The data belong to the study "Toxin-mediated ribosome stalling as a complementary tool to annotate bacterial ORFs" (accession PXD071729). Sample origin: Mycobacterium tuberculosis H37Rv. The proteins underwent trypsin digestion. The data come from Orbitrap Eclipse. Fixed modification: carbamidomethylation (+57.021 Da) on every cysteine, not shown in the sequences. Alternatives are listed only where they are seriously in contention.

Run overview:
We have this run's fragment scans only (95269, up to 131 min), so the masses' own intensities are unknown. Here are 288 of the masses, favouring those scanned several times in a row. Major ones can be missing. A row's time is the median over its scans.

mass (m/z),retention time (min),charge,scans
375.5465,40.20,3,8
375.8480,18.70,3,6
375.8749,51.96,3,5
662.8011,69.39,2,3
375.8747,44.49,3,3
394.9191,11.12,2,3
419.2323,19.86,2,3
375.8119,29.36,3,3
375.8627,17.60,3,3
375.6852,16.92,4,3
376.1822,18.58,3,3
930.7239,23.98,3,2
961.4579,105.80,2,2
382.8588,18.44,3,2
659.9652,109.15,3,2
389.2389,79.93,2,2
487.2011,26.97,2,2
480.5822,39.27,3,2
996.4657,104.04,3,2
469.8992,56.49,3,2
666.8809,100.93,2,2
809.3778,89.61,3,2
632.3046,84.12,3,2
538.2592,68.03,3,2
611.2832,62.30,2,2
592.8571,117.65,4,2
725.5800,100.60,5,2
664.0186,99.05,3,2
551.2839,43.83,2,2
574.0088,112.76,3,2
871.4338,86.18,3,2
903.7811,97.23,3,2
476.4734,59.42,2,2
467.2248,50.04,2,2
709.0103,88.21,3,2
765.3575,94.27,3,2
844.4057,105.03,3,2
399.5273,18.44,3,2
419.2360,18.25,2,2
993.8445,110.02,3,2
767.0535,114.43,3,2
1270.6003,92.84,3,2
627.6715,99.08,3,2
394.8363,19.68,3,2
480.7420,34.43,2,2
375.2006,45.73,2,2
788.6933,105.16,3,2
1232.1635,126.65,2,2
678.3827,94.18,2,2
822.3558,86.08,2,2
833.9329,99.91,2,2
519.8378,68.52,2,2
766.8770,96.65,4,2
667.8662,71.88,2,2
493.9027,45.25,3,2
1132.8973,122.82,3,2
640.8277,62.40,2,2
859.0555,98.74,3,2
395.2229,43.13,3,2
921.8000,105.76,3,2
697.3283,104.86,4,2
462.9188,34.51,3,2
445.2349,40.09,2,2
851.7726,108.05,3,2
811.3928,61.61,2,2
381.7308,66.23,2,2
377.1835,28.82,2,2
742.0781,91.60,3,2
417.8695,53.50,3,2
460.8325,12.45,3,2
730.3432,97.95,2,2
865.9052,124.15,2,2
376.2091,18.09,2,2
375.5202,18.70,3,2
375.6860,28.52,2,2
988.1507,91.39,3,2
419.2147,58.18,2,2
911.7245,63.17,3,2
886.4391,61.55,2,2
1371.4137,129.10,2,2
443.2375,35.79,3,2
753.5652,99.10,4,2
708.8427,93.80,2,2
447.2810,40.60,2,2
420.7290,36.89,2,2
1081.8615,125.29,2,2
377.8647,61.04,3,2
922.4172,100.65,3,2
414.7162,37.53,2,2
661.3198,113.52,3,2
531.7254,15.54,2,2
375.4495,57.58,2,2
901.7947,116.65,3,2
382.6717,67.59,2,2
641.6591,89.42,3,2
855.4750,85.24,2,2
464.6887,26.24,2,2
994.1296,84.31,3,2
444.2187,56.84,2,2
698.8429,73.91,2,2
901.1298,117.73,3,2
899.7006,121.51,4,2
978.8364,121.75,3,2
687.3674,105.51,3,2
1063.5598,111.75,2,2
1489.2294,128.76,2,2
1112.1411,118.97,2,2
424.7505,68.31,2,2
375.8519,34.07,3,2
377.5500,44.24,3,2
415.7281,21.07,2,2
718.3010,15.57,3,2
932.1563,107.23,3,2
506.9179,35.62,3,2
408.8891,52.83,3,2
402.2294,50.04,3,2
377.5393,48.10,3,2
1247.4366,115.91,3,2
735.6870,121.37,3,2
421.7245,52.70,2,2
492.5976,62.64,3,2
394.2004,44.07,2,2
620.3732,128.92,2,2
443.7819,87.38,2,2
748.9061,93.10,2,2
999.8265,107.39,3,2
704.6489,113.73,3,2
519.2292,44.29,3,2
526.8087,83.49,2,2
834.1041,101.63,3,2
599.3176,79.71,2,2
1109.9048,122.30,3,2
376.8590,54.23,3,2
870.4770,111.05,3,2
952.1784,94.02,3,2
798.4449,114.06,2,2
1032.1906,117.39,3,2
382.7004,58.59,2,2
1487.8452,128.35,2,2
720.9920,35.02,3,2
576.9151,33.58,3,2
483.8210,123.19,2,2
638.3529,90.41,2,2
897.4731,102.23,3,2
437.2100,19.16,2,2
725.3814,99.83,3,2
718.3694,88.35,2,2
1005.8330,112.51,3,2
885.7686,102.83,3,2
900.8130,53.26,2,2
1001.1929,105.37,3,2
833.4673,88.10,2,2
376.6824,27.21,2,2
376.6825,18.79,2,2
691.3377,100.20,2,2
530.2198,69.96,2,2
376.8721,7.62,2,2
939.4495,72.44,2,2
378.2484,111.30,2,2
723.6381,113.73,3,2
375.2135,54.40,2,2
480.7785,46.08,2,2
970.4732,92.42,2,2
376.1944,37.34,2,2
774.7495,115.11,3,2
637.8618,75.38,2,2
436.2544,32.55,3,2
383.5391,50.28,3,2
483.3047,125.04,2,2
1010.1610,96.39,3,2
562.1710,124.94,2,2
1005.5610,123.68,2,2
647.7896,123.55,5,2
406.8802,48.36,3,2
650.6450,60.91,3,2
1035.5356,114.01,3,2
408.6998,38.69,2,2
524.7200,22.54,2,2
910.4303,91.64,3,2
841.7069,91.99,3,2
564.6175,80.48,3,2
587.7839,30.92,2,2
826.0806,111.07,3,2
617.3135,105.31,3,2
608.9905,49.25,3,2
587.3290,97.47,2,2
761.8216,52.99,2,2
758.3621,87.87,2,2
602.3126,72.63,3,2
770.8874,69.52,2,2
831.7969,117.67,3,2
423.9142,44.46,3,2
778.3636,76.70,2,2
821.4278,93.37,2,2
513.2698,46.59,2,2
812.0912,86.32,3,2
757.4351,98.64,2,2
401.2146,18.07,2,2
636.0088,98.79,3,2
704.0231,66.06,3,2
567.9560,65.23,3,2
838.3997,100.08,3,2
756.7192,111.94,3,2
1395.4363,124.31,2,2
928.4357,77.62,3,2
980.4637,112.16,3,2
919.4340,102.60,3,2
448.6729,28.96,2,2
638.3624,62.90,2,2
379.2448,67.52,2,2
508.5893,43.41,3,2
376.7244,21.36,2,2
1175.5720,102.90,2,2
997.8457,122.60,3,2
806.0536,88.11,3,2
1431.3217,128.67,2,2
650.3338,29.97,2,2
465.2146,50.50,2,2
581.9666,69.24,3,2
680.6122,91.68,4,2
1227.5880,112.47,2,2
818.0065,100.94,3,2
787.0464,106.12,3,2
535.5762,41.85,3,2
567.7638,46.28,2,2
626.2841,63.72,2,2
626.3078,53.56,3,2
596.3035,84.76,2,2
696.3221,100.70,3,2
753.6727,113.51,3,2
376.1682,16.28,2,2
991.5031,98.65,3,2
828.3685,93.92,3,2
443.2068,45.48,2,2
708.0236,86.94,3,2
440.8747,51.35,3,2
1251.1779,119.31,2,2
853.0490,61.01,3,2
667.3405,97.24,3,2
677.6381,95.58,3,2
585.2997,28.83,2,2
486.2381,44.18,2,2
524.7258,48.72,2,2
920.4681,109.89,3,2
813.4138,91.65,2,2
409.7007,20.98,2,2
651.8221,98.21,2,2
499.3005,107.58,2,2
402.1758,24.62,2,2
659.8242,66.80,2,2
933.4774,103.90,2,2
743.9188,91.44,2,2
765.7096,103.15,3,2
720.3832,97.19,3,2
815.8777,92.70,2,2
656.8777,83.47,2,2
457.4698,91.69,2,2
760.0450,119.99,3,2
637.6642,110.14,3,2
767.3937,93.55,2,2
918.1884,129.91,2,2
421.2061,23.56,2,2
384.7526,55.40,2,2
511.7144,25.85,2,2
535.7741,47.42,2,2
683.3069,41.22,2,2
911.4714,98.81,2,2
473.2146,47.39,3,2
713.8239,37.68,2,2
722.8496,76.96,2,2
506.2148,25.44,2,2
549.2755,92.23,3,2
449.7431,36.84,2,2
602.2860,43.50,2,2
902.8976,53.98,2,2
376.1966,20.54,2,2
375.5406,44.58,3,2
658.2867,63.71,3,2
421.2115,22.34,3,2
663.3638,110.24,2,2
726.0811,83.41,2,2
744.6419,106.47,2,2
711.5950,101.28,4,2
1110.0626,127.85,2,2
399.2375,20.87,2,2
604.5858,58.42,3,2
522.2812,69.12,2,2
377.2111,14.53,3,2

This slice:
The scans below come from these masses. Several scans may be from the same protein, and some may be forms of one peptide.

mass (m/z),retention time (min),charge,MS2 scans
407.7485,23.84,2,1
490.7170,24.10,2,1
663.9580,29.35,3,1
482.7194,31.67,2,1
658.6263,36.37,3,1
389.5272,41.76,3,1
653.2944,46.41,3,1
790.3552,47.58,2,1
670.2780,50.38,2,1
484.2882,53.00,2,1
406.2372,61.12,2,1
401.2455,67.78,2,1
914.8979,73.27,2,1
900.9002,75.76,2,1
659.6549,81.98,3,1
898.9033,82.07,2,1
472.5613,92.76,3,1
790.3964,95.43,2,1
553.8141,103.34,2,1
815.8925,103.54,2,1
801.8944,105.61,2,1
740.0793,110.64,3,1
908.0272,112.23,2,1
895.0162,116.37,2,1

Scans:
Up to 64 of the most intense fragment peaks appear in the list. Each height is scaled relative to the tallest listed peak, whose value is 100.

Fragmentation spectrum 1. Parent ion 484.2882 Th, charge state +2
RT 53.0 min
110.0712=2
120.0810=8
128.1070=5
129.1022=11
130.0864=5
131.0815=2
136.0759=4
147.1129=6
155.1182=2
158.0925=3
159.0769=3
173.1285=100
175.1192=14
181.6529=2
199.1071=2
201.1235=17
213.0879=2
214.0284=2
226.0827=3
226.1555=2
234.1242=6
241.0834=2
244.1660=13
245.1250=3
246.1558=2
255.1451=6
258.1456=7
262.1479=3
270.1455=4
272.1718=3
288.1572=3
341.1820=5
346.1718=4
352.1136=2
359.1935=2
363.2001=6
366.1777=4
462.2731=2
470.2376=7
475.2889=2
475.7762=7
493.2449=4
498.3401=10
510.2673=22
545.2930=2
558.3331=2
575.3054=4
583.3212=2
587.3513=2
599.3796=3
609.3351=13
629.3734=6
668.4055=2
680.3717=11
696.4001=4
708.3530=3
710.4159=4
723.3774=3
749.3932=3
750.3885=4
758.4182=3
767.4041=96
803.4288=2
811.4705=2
Peak identities:
y1-17	158.0925
y1	175.1192
y2-17	255.1451
y2	272.1718
b4	470.2376
precursor-18^2+	475.2889
precursor-17^2+	475.7762
y4	498.3401
b5	583.3212
a6	668.4055
b6	696.4001
y6	710.4159
y7	811.4705
Candidates:
#1 RTPDLLPR	strong, 90%
Likely also present: TVSAVFTSR, charge 2, m/z 484.27; its peaks: b2 201.1235, b3 288.1572, b4 359.1935, y3 363.2001, y4 510.2673, y5 609.3351, y6 680.3717, y7 767.4041

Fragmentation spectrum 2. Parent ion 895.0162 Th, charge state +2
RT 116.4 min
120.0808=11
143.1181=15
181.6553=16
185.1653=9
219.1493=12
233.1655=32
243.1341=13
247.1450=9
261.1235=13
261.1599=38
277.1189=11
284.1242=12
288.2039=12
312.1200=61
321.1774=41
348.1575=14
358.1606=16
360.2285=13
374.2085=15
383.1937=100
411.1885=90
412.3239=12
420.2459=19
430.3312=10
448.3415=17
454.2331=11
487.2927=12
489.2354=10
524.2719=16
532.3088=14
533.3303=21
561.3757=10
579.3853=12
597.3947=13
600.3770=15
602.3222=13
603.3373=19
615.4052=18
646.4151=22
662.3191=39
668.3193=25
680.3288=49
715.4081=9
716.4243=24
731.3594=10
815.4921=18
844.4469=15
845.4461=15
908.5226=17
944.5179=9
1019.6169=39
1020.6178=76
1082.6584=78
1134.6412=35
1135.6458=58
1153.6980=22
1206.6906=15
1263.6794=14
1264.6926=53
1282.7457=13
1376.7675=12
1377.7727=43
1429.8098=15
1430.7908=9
Peak identities:
imm. F	120.0808
a2	233.1655
b2	261.1599
int(FEA)	348.1575
b3	360.2285
y6	532.3088
y7	603.3373
y15^2+	715.4081
y8	716.4243
y9	815.4921
y12	1082.6584
y13	1153.6980
y14	1282.7457
y15	1429.8098
Candidates:
#1 FIVFEAPAVVLATGGIGK	very strong, 99%

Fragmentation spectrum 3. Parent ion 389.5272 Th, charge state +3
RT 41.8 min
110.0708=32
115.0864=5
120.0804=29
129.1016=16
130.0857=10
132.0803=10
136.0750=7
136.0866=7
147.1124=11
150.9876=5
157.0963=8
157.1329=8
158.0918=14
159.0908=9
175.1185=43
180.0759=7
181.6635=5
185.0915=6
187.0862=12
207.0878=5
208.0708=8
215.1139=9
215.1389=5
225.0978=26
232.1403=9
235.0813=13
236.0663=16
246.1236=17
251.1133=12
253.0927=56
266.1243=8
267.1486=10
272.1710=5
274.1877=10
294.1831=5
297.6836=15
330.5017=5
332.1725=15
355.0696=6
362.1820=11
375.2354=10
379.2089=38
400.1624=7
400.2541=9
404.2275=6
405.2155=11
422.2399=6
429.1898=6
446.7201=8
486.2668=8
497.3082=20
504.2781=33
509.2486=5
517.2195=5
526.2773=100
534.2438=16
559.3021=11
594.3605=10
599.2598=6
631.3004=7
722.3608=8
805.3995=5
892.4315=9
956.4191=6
Peak identities:
imm. H	110.0708
imm. F	120.0804
y1-18	129.1016
y1-17	130.0857
imm. Y	136.0750
y1	147.1124
y2	294.1831
y3-18	404.2275
y3-17	405.2155
y3	422.2399
y4	559.3021
y5	722.3608
y6-64	805.3995
y7-64	892.4315
y7	956.4191
Candidates:
#1 LPSM(+15.99)YHQFK	very strong, 99%

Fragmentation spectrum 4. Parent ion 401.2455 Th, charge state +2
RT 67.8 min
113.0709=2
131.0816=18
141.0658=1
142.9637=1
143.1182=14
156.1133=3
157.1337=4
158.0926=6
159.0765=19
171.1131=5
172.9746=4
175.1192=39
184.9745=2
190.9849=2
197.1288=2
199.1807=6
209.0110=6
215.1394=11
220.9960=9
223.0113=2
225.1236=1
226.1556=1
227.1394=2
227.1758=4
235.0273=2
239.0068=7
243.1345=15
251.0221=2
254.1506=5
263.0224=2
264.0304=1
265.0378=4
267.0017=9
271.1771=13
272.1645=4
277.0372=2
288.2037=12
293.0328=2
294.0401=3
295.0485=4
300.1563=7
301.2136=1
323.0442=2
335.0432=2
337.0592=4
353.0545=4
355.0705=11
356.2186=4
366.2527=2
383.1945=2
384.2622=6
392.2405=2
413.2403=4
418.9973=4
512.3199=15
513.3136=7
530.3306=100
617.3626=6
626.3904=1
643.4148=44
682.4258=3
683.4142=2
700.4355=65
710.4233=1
Peak identities:
a2	131.0816
b2-18	141.0658
int(GL-28)	143.1182
y1-17	158.0926
b2	159.0765
int(GL)	171.1131
y1	175.1192
int(LI-28)	199.1807
int(LE-28)	215.1394
int(LE-18)	225.1236
int(LI)	227.1758
int(LE)	243.1345
b3-18	254.1506
y2-17	271.1771
b3	272.1645
y2	288.2037
int(GLE)	300.1563
int(LEL)	356.2186
b4-18	383.1945
y3-17	384.2622
precursor-18^2+	392.2405
int(GLEL)	413.2403
y4-18	512.3199
y4	530.3306
y5-17	626.3904
y5	643.4148
y6-18	682.4258
y6-17	683.4142
y6	700.4355
Candidates:
#1 TGLELIR	strong, 90%

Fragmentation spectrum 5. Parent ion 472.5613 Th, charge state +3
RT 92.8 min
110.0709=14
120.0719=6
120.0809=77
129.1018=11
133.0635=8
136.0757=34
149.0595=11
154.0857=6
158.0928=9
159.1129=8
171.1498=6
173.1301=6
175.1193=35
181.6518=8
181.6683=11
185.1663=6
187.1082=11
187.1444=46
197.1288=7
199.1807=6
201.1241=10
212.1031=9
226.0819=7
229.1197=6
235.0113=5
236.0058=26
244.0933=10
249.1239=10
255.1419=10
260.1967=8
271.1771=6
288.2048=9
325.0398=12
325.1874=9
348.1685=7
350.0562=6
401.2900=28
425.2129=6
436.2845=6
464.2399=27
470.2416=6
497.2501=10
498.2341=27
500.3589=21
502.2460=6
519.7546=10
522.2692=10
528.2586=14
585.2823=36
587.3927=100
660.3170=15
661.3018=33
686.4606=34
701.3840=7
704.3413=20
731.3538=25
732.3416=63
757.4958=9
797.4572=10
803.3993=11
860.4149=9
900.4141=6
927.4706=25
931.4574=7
Peak identities:
imm. F	120.0809
imm. Y	136.0757
y1-17	158.0928
y1	175.1193
b2-18	226.0819
b2	244.0933
y2-17	348.1685
y3	528.2586
y4	585.2823
y5	732.3416
y6	803.3993
y7	860.4149
y8	931.4574
Candidates:
#1 DQGAIAGAFGYW(+3.99)R	strong, 90%

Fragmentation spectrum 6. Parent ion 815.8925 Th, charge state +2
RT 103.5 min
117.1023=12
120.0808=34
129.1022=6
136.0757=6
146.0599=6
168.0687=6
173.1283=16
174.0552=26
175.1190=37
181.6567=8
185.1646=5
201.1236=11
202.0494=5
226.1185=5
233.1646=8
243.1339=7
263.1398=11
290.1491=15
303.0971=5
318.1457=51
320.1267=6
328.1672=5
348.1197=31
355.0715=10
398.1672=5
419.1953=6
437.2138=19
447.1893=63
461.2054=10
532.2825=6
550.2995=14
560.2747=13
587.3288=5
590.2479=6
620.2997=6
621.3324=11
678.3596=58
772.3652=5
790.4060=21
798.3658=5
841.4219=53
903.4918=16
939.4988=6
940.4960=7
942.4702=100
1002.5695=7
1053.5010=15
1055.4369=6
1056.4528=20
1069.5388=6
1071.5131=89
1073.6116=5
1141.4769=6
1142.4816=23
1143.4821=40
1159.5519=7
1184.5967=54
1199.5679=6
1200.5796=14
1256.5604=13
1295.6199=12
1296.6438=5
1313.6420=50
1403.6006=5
Peak identities:
imm. F	120.0808
imm. Y	136.0757
y1	175.1190
int(EL)	243.1339
y2	290.1491
b2	318.1457
int(W(+31.99)E-28)	320.1267
int(W(+31.99)E)	348.1197
a3	419.1953
y3	437.2138
b3	447.1893
int(W(+31.99)EL)	461.2054
y4	550.2995
b4	560.2747
int(W(+31.99)ELE)	590.2479
y5	621.3324
y6	678.3596
y7	841.4219
y8	942.4702
y9-18	1053.5010
y9	1071.5131
y10	1184.5967
y11-18	1295.6199
y11	1313.6420
Candidates:
#1 VW(+31.99)ELETYGALFDR	strong, 90%

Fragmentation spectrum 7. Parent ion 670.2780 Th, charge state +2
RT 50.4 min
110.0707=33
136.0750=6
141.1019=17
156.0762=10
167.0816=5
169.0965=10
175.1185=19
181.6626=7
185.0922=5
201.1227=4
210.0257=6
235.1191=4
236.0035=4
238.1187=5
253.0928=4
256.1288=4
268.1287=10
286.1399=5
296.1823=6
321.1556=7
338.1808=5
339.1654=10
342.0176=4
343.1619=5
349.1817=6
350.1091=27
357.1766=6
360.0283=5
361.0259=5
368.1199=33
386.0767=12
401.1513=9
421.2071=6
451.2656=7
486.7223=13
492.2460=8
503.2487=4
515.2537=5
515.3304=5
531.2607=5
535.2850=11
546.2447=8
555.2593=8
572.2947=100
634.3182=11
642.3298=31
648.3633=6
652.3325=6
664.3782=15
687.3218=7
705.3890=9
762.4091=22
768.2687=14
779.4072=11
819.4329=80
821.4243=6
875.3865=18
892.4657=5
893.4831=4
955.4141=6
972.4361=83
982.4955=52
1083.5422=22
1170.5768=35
Peak identities:
imm. H	110.0707
y1	175.1185
int(HP)	235.1191
int(DH)	253.0928
b3-18	350.1091
b3	368.1199
int(PGMD)	401.1513
y8^2+	486.7223
y9-18^2+	546.2447
y4	572.2947
y5	687.3218
b7	768.2687
y7	875.3865
y8-17	955.4141
y8	972.4361
Candidates:
#1 DDHPGMDPNWR	very strong, 99%
Likely also present: APSTYGGGLSVSSR, charge 2, m/z 669.84; its peaks: b2 169.0965, b3 256.1288, y3 349.1817, b4 357.1766, y5 535.2850, y7 705.3890, y8 762.4091, y9 819.4329, y10 982.4955, y11 1083.5422, y12 1170.5768

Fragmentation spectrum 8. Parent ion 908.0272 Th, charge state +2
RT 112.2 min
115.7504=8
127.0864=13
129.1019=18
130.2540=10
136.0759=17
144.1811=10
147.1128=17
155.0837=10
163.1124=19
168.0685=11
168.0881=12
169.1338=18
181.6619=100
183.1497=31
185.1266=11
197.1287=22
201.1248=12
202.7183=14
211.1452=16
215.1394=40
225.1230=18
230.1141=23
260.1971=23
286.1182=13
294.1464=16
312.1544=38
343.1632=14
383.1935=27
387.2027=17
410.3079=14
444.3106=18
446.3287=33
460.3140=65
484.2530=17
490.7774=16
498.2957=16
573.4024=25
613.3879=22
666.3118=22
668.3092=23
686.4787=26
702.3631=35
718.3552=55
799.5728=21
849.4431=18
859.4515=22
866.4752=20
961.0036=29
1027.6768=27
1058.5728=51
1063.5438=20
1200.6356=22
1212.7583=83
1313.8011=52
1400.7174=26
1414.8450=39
Peak identities:
y1-18	129.1019
y1	147.1128
a2	215.1394
b2-18	225.1230
y2	260.1971
b3-18	312.1544
b4-18	383.1935
y4	460.3140
y5	573.4024
y6	686.4787
y7	799.5728
y9	1027.6768
y11	1212.7583
y12	1313.8011
y13	1414.8450
Candidates:
#1 ELSATTGQDLLLITVLK	very strong, 99%

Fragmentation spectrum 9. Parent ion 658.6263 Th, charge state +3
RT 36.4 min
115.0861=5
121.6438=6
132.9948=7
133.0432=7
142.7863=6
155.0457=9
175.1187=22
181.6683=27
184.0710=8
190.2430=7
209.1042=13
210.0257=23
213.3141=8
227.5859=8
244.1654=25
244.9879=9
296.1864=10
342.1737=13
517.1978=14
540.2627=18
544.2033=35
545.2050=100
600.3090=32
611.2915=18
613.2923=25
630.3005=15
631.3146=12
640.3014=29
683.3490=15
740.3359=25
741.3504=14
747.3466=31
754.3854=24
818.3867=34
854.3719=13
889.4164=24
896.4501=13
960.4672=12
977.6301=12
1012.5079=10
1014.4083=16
Peak identities:
imm. C(cam)	133.0432
b2	209.1042
y2	244.1654
b5	540.2627
y6	600.3090
b6	611.2915
y7-64	683.3490
b7	740.3359
y7	747.3466
y8-64	754.3854
y8	818.3867
b9	854.3719
y9	889.4164
y10	960.4672
b10	1014.4083
Candidates:
#1 AHTVMAEGGCAAAM(+15.99)GNANPK	very strong, 99%

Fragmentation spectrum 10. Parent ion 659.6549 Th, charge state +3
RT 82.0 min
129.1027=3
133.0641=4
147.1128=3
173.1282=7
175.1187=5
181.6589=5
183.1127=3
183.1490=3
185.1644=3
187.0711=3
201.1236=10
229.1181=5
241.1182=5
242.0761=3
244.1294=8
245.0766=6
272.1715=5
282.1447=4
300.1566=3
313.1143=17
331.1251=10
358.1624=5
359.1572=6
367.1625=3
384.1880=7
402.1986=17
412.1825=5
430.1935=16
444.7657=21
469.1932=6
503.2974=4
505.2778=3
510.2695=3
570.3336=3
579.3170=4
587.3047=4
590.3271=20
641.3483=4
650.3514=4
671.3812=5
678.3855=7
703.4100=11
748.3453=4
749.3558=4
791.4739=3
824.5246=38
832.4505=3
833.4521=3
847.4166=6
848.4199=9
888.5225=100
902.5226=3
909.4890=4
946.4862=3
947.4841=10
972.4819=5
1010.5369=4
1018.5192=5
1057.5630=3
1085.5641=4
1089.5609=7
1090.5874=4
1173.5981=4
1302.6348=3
Peak identities:
a2	173.1282
y1	175.1187
b2-18	183.1127
b2	201.1236
b4-18	384.1880
b4	402.1986
y11^2+	587.3047
y9	909.4890
y10	1010.5369
y11	1173.5981
y12	1302.6348
Candidates:
#1 VTSNSWEYTGDGHALALR	strong, 90%
Likely also present: ADSGVPIVM(+15.99)LTAK, charge 2, m/z 659.36; its peaks: y1 147.1128, b2 187.0711, b4 331.1251, b5 430.1935, y5 579.3170, y6 678.3855, y7 791.4739, y8 888.5225

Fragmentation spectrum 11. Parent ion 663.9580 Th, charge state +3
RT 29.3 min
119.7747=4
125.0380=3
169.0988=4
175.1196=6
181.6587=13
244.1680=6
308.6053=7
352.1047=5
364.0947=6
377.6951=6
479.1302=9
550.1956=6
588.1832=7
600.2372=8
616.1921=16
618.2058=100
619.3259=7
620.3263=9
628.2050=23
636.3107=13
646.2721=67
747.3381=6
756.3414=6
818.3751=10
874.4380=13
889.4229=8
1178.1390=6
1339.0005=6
Relative to scan 9, this peptide measures about 16.00 Da heavier. The peaks in common include scan 9's y2, y7, y8 and y9. Moved by the same mass: scan 9's b7 to 756.3414.
Peak identities:
y2	244.1680
y7	747.3381
b7	756.3414
y8	818.3751
y9	889.4229
Candidates:
#1 AHTVM(+15.99)AEGGCAAAM(+15.99)GNANPK	strong, 90%

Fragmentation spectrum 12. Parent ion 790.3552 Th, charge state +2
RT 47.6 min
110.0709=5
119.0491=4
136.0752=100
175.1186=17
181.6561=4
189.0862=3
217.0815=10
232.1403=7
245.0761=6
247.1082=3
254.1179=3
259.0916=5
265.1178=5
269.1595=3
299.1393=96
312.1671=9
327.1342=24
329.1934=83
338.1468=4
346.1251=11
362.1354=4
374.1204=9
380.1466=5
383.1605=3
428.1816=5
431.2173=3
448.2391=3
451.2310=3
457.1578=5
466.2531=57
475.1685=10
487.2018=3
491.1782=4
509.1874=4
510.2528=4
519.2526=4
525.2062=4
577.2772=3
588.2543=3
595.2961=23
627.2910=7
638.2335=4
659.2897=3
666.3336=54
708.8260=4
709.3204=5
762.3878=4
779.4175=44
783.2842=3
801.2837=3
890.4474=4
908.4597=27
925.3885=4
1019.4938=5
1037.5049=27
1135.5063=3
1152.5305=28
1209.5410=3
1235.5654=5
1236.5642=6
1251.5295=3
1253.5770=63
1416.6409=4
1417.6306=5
Peak identities:
imm. H	110.0709
imm. Y	136.0752
y1	175.1186
int(TD-28)	189.0862
int(TD)	217.0815
y2	232.1403
int(DE)	245.0761
int(YT-18)	247.1082
int(EE)	259.0916
int(YT)	265.1178
a2	299.1393
y3-17	312.1671
b2	327.1342
y3	329.1934
int(AEH)	338.1468
int(TDE)	346.1251
int(YTD-18)	362.1354
int(DEE)	374.1204
int(YTD)	380.1466
b3	428.1816
y4-18	448.2391
int(LAEH)	451.2310
y4	466.2531
int(TDEE)	475.1685
int(DEEL)	487.2018
int(YTDE)	509.1874
y9-18^2+	510.2528
y9^2+	519.2526
y5	595.2961
y11^2+	627.2910
y6	666.3336
y12^2+	708.8260
y7-17	762.3878
y7	779.4175
b6-18	783.2842
y8-18	890.4474
y8	908.4597
y9-18	1019.4938
y9	1037.5049
y10-17	1135.5063
y10	1152.5305
y11-18	1235.5654
y11-18 13C	1236.5642
b10	1251.5295
y11	1253.5770
y12	1416.6409
Candidates:
#1 YYTDEELAEHPGR	very strong, 99%

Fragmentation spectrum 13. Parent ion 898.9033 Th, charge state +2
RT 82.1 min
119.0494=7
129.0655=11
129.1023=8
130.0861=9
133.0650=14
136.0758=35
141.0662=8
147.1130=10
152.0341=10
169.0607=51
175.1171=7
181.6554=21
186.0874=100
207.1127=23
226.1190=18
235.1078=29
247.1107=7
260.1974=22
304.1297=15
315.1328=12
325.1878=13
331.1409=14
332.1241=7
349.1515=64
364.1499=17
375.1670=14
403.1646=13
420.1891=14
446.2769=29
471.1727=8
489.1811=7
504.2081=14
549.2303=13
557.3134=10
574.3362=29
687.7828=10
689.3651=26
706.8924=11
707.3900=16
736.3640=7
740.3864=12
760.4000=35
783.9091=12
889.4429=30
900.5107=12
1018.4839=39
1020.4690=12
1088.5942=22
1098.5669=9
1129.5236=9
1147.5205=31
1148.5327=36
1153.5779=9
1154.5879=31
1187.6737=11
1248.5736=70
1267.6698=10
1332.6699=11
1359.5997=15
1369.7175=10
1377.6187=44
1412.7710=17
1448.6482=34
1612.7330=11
Peak identities:
y1-18	129.1023
y1-17	130.0861
imm. Y	136.0758
y1	147.1130
b2-17	169.0607
b2	186.0874
int(YA-28)	207.1127
int(YA)	235.1078
y2	260.1974
int(ADQ)	315.1328
b3-18	331.1409
b3-17	332.1241
b3	349.1515
int(YAE)	364.1499
b4-17	403.1646
b4	420.1891
y3	446.2769
int(ETEE)	489.1811
b5	549.2303
y4-17	557.3134
y4	574.3362
y5	689.3651
y6	760.4000
y7	889.4429
y8	1018.4839
y9-18	1129.5236
y9	1147.5205
y9 13C	1148.5327
y10	1248.5736
y11-18	1359.5997
y11	1377.6187
y12	1448.6482
Candidates:
#1 GQYAETEEEADQWLK	very strong, 99%

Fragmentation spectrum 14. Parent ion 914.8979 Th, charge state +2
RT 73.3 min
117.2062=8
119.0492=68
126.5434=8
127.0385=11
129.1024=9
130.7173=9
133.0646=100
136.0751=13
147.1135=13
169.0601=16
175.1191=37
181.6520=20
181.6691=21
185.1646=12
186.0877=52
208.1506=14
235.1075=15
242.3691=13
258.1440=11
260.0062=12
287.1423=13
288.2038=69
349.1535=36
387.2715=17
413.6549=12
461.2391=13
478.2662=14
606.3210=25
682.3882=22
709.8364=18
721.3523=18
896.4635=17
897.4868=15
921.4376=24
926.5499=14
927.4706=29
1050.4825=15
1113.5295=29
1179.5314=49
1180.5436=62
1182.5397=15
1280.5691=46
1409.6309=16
Against scan 13, the neutral mass is about 31.99 Da heavier. Recurring here: that scan's b2, b3 and y1. Moved by the same mass: scan 13's y3 to 478.2662, y4 to 606.3210, y5 to 721.3523, y7 to 921.4376, y8 to 1050.4825.
Peak identities:
y1-18	129.1024
imm. Y	136.0751
y1	147.1135
b2-17	169.0601
b2	186.0877
b3	349.1535
y3-17	461.2391
y3	478.2662
y4	606.3210
y5	721.3523
y7	921.4376
y8	1050.4825
y9	1179.5314
y9 13C	1180.5436
y10	1280.5691
y11	1409.6309
Candidates:
#1 GQYAETEEEADQW(+31.99)LK	strong, 90%

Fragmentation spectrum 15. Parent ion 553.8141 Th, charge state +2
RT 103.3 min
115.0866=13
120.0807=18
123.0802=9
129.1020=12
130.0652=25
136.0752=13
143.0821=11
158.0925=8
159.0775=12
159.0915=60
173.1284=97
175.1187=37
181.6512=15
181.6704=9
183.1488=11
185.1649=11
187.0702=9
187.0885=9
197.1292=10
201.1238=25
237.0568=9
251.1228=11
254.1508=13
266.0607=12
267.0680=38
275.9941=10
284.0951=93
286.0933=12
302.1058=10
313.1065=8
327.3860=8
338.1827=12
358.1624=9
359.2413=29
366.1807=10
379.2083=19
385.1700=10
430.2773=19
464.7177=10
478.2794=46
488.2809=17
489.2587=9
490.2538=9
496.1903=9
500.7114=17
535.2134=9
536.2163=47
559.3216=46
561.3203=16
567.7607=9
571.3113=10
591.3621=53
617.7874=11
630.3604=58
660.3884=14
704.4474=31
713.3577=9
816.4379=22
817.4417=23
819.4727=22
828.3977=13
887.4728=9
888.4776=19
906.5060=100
Peak identities:
imm. F	120.0807
y1-17	158.0925
a2	173.1284
y1	175.1187
b2	201.1238
y3	379.2083
b4-18	385.1700
y4	478.2794
y5	591.3621
y6	704.4474
y7	819.4727
y8	906.5060
Candidates:
#1 SLSDLLVFGR	very strong, 99%

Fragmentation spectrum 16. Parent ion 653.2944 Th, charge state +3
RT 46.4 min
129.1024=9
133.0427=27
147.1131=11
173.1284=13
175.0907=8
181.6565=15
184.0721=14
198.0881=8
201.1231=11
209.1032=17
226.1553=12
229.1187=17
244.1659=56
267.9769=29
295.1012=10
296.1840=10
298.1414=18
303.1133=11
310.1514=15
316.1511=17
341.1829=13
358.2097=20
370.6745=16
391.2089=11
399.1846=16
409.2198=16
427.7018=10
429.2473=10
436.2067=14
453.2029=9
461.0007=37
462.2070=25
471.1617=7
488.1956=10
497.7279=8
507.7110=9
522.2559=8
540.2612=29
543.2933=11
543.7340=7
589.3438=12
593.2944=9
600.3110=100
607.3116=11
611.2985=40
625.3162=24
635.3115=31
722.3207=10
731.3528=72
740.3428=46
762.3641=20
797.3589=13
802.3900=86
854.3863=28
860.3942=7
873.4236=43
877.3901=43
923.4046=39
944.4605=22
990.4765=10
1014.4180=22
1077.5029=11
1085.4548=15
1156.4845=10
Against scan 9, this peptide measures about 16.00 Da lighter. Recurring here: scan 9's b2, b5, b6, b7, b9, b10, y2 and y6. Shifted by that mass: scan 9's y7 to 731.3528, y8 to 802.3900, y9 to 873.4236, y10 to 944.4605.
Peak identities:
y1-18	129.1024
imm. C(cam)	133.0427
y1	147.1131
int(TV-28)	173.1284
int(TV)	201.1231
b2	209.1032
y2-18	226.1553
y2	244.1659
int(CAA)	303.1133
b3	310.1514
y3-17	341.1829
y3	358.2097
b7^2+	370.6745
b4-18	391.2089
b8^2+	399.1846
b4	409.2198
y4	429.2473
b10^2+	507.7110
b5-18	522.2559
b5	540.2612
y5	543.2933
b6-18	593.2944
y6	600.3110
b6	611.2985
y7	731.3528
b7	740.3428
b8	797.3589
y8	802.3900
b9	854.3863
y9	873.4236
y10	944.4605
b10	1014.4180
b11	1085.4548
b12	1156.4845
Candidates:
#1 AHTVMAEGGCAAAMGNANPK	very strong, 99%

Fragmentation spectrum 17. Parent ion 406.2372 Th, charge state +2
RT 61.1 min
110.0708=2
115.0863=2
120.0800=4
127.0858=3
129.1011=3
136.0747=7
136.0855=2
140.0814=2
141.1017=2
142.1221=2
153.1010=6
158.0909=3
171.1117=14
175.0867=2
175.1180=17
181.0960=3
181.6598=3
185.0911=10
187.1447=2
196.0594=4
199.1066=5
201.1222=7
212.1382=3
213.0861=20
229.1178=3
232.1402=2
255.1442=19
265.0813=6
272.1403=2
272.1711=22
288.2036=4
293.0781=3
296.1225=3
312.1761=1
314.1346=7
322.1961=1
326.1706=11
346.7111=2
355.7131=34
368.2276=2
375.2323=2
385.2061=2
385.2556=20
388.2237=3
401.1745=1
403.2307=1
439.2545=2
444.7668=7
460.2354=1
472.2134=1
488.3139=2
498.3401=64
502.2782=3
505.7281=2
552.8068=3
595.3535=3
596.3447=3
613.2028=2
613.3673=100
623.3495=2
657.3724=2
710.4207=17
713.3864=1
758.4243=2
Against scan 1, this peptide measures about 156.10 Da lighter. The peaks in common include that scan's y1, y2, y4 and y6. Moved by the same mass: that scan's b4 to 314.1346 (b3 here).
Peak identities:
y1-17	158.0909
a2	171.1117
y1	175.1180
b2-18	181.0960
int(PD-28)	185.0911
b2	199.1066
int(DL-28)	201.1222
int(PD)	213.0861
int(DL)	229.1178
y2-17	255.1442
y2	272.1711
b3-18	296.1225
b3	314.1346
int(PDL)	326.1706
y6-18^2+	346.7111
y6^2+	355.7131
y3-17	368.2276
y3	385.2556
int(PDLL)	439.2545
y4	498.3401
y5-18	595.3535
y5-17	596.3447
y5	613.3673
y6	710.4207
Candidates:
#1 TPDLLPR	very strong, 99%

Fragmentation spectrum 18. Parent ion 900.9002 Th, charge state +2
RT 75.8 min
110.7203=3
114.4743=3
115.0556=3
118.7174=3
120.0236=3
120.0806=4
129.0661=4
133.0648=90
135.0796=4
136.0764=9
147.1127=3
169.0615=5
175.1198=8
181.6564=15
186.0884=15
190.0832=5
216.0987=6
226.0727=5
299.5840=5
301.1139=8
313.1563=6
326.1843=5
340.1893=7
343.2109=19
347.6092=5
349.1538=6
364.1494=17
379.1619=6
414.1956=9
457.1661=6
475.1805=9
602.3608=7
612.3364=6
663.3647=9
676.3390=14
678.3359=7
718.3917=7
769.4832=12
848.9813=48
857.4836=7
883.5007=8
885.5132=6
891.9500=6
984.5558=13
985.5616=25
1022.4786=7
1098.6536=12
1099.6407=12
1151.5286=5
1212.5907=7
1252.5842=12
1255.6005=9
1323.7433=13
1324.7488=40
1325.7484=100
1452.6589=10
Peak identities:
imm. Y	136.0764
y1	147.1127
b2-17	169.0615
b2	186.0884
b3	349.1538
y5-17	676.3390
y8	1022.4786
y9	1151.5286
y10	1252.5842
y12	1452.6589
Candidates:
#1 GQYAETEEEADQW(+3.99)LK	very weak, 30%

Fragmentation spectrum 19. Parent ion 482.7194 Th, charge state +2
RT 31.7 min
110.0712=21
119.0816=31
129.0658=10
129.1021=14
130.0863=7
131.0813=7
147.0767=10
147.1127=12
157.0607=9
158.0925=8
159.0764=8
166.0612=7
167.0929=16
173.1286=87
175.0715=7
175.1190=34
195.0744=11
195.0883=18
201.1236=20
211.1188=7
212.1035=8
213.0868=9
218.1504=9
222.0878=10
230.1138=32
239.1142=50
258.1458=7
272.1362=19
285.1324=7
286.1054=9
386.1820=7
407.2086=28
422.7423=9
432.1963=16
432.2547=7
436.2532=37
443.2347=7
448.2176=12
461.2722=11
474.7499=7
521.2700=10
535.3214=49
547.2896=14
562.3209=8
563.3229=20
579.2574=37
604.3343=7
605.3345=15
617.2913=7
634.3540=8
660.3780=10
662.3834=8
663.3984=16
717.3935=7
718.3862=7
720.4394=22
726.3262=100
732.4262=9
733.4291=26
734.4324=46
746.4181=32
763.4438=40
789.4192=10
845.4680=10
Peak identities:
imm. H	110.0712
y1-17	158.0925
y1	175.1190
a2	211.1188
b2	239.1142
b3	386.1820
y3	407.2086
y7^2+	432.1963
y5	579.2574
y6	726.3262
Candidates:
#1 THFGDTMR	very strong, 99%

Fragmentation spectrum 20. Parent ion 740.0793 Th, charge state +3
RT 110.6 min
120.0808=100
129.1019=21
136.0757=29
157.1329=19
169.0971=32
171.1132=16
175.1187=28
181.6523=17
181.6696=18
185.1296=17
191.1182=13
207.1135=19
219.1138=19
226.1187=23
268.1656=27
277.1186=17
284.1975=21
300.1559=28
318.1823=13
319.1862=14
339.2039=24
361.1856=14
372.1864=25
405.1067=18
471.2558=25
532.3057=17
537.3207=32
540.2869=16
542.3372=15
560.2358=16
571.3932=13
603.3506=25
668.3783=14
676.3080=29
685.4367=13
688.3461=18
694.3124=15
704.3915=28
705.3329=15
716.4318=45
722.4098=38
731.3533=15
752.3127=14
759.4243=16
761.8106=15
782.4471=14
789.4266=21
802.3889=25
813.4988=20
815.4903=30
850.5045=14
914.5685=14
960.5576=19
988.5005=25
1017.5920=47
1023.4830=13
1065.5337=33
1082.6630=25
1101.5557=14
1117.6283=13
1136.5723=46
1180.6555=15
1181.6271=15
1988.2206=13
Relative to scan 2, the neutral mass is about 429.20 Da heavier. Recurring here: scan 2's y6, y7, y8, y9 and y12. Moved by the same mass: that scan's b3 to 789.4266 (b7 here).
Peak identities:
imm. F	120.0808
y1-18	129.1019
int(PAV)	268.1656
int(VLA)	284.1975
int(APAV)	339.2039
y6	532.3057
b5-17	560.2358
y7	603.3506
y8	716.4318
b7	789.4266
y9	815.4903
y10	914.5685
b9	1065.5337
y12	1082.6630
b10	1136.5723
Candidates:
#1 ESGRFIVFEAPAVVLATGGIGK	strong, 90%

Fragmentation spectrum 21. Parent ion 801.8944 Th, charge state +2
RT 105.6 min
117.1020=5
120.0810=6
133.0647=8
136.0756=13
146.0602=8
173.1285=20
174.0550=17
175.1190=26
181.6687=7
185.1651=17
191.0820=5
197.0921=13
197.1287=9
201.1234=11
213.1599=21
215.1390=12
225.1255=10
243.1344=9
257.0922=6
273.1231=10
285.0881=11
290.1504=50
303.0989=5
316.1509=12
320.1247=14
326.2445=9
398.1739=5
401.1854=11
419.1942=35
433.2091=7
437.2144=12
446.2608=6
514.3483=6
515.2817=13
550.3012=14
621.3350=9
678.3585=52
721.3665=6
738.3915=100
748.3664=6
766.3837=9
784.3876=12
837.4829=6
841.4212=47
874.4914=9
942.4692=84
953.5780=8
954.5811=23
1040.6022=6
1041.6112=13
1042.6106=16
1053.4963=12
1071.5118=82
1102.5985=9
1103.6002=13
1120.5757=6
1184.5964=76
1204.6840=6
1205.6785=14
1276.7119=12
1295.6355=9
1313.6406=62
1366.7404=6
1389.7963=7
Compared with scan 6, this peptide measures about 28.00 Da lighter. Shared peaks include that scan's y3, y4, y5, y6, y7, y8, y9 and y10. Shifted by that mass: that scan's b2 to 290.1504, b3 to 419.1942.
Peak identities:
imm. F	120.0810
imm. Y	136.0756
y1	175.1190
int(EL-28)	215.1390
int(EL-18)	225.1255
int(EL)	243.1344
y2-17	273.1231
b2	290.1504
int(W(+3.99)E)	320.1247
b3-18	401.1854
b3	419.1942
int(W(+3.99)EL)	433.2091
y3	437.2144
y4	550.3012
y5	621.3350
y6	678.3585
y7	841.4212
y8	942.4692
b9	1053.4963
y9	1071.5118
y10	1184.5964
b11-18	1295.6355
b11	1313.6406
Candidates:
#1 VW(+3.99)ELETYGALFDR	strong, 85%

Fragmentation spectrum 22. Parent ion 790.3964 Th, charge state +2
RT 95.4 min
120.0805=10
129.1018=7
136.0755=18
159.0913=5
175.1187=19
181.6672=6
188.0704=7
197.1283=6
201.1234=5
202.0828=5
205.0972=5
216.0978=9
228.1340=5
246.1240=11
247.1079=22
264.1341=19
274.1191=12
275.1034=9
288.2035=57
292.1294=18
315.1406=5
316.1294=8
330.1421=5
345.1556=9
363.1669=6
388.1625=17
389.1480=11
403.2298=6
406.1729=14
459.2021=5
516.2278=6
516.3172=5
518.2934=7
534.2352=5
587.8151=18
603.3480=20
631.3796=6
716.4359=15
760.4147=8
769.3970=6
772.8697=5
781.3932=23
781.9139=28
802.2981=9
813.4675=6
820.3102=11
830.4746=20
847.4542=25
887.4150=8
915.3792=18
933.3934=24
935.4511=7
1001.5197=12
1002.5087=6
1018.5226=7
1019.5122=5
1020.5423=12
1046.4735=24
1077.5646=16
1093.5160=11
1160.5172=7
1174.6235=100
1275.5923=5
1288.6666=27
Peak identities:
imm. Y	136.0755
imm. W	159.0913
y1	175.1187
int(LS)	201.1234
int(NL)	228.1340
a2	264.1341
b2-18	274.1191
b2-17	275.1034
y2	288.2035
b2	292.1294
int(PGW(+3.99))	345.1556
b3-18	388.1625
b3-17	389.1480
y3	403.2298
b3	406.1729
int(NPGW(+3.99))	459.2021
y4	516.3172
y10^2+	587.8151
y5	603.3480
y6	716.4359
precursor-18^2+	781.3932
y7	830.4746
y8	1020.5423
b9-18	1046.4735
y9	1077.5646
y10	1174.6235
y11	1288.6666
Candidates:
#1 QYNPGW(+3.99)NLSIDLR	strong, 90%

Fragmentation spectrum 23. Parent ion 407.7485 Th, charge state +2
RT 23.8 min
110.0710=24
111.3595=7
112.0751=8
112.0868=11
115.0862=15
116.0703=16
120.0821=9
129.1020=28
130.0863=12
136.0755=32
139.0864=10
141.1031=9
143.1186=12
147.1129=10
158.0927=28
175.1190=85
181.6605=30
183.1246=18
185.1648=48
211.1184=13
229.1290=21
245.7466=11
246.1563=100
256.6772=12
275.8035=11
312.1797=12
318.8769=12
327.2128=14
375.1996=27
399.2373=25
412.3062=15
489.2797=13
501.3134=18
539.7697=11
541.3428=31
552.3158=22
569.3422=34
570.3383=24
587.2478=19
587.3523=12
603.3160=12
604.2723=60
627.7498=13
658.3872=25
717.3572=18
Peak identities:
imm. R-17	112.0868
y1-17	158.0927
y1	175.1190
b2-17	211.1184
y2-17	229.1290
y2	246.1563
b6-17^2+	312.1797
b3	327.2128
y3	375.1996
precursor-17^2+	399.2373
a5	541.3428
b5-17	552.3158
b5	569.3422
y5	587.3523
y6	658.3872
Candidates:
#1 RAVIEAR	very strong, 99%

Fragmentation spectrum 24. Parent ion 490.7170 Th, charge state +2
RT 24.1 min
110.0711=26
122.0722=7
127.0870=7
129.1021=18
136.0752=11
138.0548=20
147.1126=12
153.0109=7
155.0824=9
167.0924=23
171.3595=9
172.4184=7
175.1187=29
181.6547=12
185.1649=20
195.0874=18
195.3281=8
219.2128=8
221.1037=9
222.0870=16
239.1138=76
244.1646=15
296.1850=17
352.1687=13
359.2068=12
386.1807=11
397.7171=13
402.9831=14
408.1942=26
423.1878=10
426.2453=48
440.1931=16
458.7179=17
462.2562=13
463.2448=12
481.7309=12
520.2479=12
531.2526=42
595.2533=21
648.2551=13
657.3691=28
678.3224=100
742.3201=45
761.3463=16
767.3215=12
Compared with scan 19, this peptide measures about 16.00 Da heavier. Shared peaks include that scan's b2, b3 and y1. Moved by the same mass, divided by the ion's charge: that scan's y5 to 595.2533, y6 to 742.3201, y7^2+ to 440.1931.
Peak identities:
imm. H	110.0711
y1	175.1187
b2-18	221.1037
b2	239.1138
y3-64	359.2068
b3	386.1807
y7-64^2+	408.1942
y7^2+	440.1931
precursor-64^2+	458.7179
y5-64	531.2526
y5	595.2533
y6-64	678.3224
y6	742.3201
Candidates:
#1 THFGDTM(+15.99)R	very strong, 99%

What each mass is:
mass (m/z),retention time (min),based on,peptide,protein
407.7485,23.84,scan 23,RAVIEAR,Probable succinate dehydrogenase [iron-sulfur subunit] (Succinic dehydrogenase) (O53670)
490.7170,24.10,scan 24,THFGDTM(+15.99)R,Probable succinate dehydrogenase [iron-sulfur subunit] (Succinic dehydrogenase) (O53670)
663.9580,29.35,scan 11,AHTVM(+15.99)AEGGCAAAM(+15.99)GNANPK,Probable succinate dehydrogenase [iron-sulfur subunit] (Succinic dehydrogenase) (O53670)
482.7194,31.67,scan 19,THFGDTMR,Probable succinate dehydrogenase [iron-sulfur subunit] (Succinic dehydrogenase) (O53670)
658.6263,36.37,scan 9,AHTVMAEGGCAAAM(+15.99)GNANPK,Probable succinate dehydrogenase [iron-sulfur subunit] (Succinic dehydrogenase) (O53670)
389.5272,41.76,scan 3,LPSM(+15.99)YHQFK,Probable succinate dehydrogenase [iron-sulfur subunit] (Succinic dehydrogenase) (O53670)
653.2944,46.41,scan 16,AHTVMAEGGCAAAMGNANPK,Probable succinate dehydrogenase [iron-sulfur subunit] (Succinic dehydrogenase) (O53670)
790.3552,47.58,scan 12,YYTDEELAEHPGR,Probable succinate dehydrogenase [iron-sulfur subunit] (Succinic dehydrogenase) (O53670)
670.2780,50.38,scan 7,DDHPGMDPNWR,Probable succinate dehydrogenase [iron-sulfur subunit] (Succinic dehydrogenase) (O53670)
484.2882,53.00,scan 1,RTPDLLPR,Probable succinate dehydrogenase [iron-sulfur subunit] (Succinic dehydrogenase) (O53670)
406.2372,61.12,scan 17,TPDLLPR,Probable succinate dehydrogenase [iron-sulfur subunit] (Succinic dehydrogenase) (O53670)
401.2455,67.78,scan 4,TGLELIR,Probable succinate dehydrogenase [iron-sulfur subunit] (Succinic dehydrogenase) (O53670)
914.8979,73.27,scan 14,GQYAETEEEADQW(+31.99)LK,Probable succinate dehydrogenase [iron-sulfur subunit] (Succinic dehydrogenase) (O53670)
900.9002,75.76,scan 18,GQYAETEEEADQW(+3.99)LK (only a guess),"Probable succinate dehydrogenase [iron-sulfur subunit] (Succinic dehydrogenase) (O53670), if the peptide is right"
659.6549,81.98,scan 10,VTSNSWEYTGDGHALALR,Probable succinate dehydrogenase [iron-sulfur subunit] (Succinic dehydrogenase) (O53670)
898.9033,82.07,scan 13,GQYAETEEEADQWLK,Probable succinate dehydrogenase [iron-sulfur subunit] (Succinic dehydrogenase) (O53670)
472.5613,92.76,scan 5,DQGAIAGAFGYW(+3.99)R,Probable succinate dehydrogenase [iron-sulfur subunit] (Succinic dehydrogenase) (O53670)
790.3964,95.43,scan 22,QYNPGW(+3.99)NLSIDLR,Probable succinate dehydrogenase [iron-sulfur subunit] (Succinic dehydrogenase) (O53670)
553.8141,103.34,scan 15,SLSDLLVFGR,Probable succinate dehydrogenase [iron-sulfur subunit] (Succinic dehydrogenase) (O53670)
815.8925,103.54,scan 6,VW(+31.99)ELETYGALFDR,Probable succinate dehydrogenase [iron-sulfur subunit] (Succinic dehydrogenase) (O53670)
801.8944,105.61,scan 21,VW(+3.99)ELETYGALFDR,Probable succinate dehydrogenase [iron-sulfur subunit] (Succinic dehydrogenase) (O53670)
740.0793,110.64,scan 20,ESGRFIVFEAPAVVLATGGIGK,Probable succinate dehydrogenase [iron-sulfur subunit] (Succinic dehydrogenase) (O53670)
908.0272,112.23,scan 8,ELSATTGQDLLLITVLK,hpt
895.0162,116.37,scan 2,FIVFEAPAVVLATGGIGK,Probable succinate dehydrogenase [iron-sulfur subunit] (Succinic dehydrogenase) (O53670)

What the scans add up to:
- Scans 1, 2, 3, 4, 5, 6, 7, 9, 10, 11, 12, 13, 14, 15, 16, 17, 19, 20, 21, 22, 23 and 24: 17 peptides of Probable succinate dehydrogenase [iron-sulfur subunit] (Succinic dehydrogenase) (Rv0248c, O53670). These scans cover residues 22-28, 45-64, 69-76, 98-110, 136-142, 180-214, 218-235, 294-308, 315-322, 361-369, 428-437, 532-544, 570-580 and 632-644 of its 646 residues. Scan 18 may belong here too.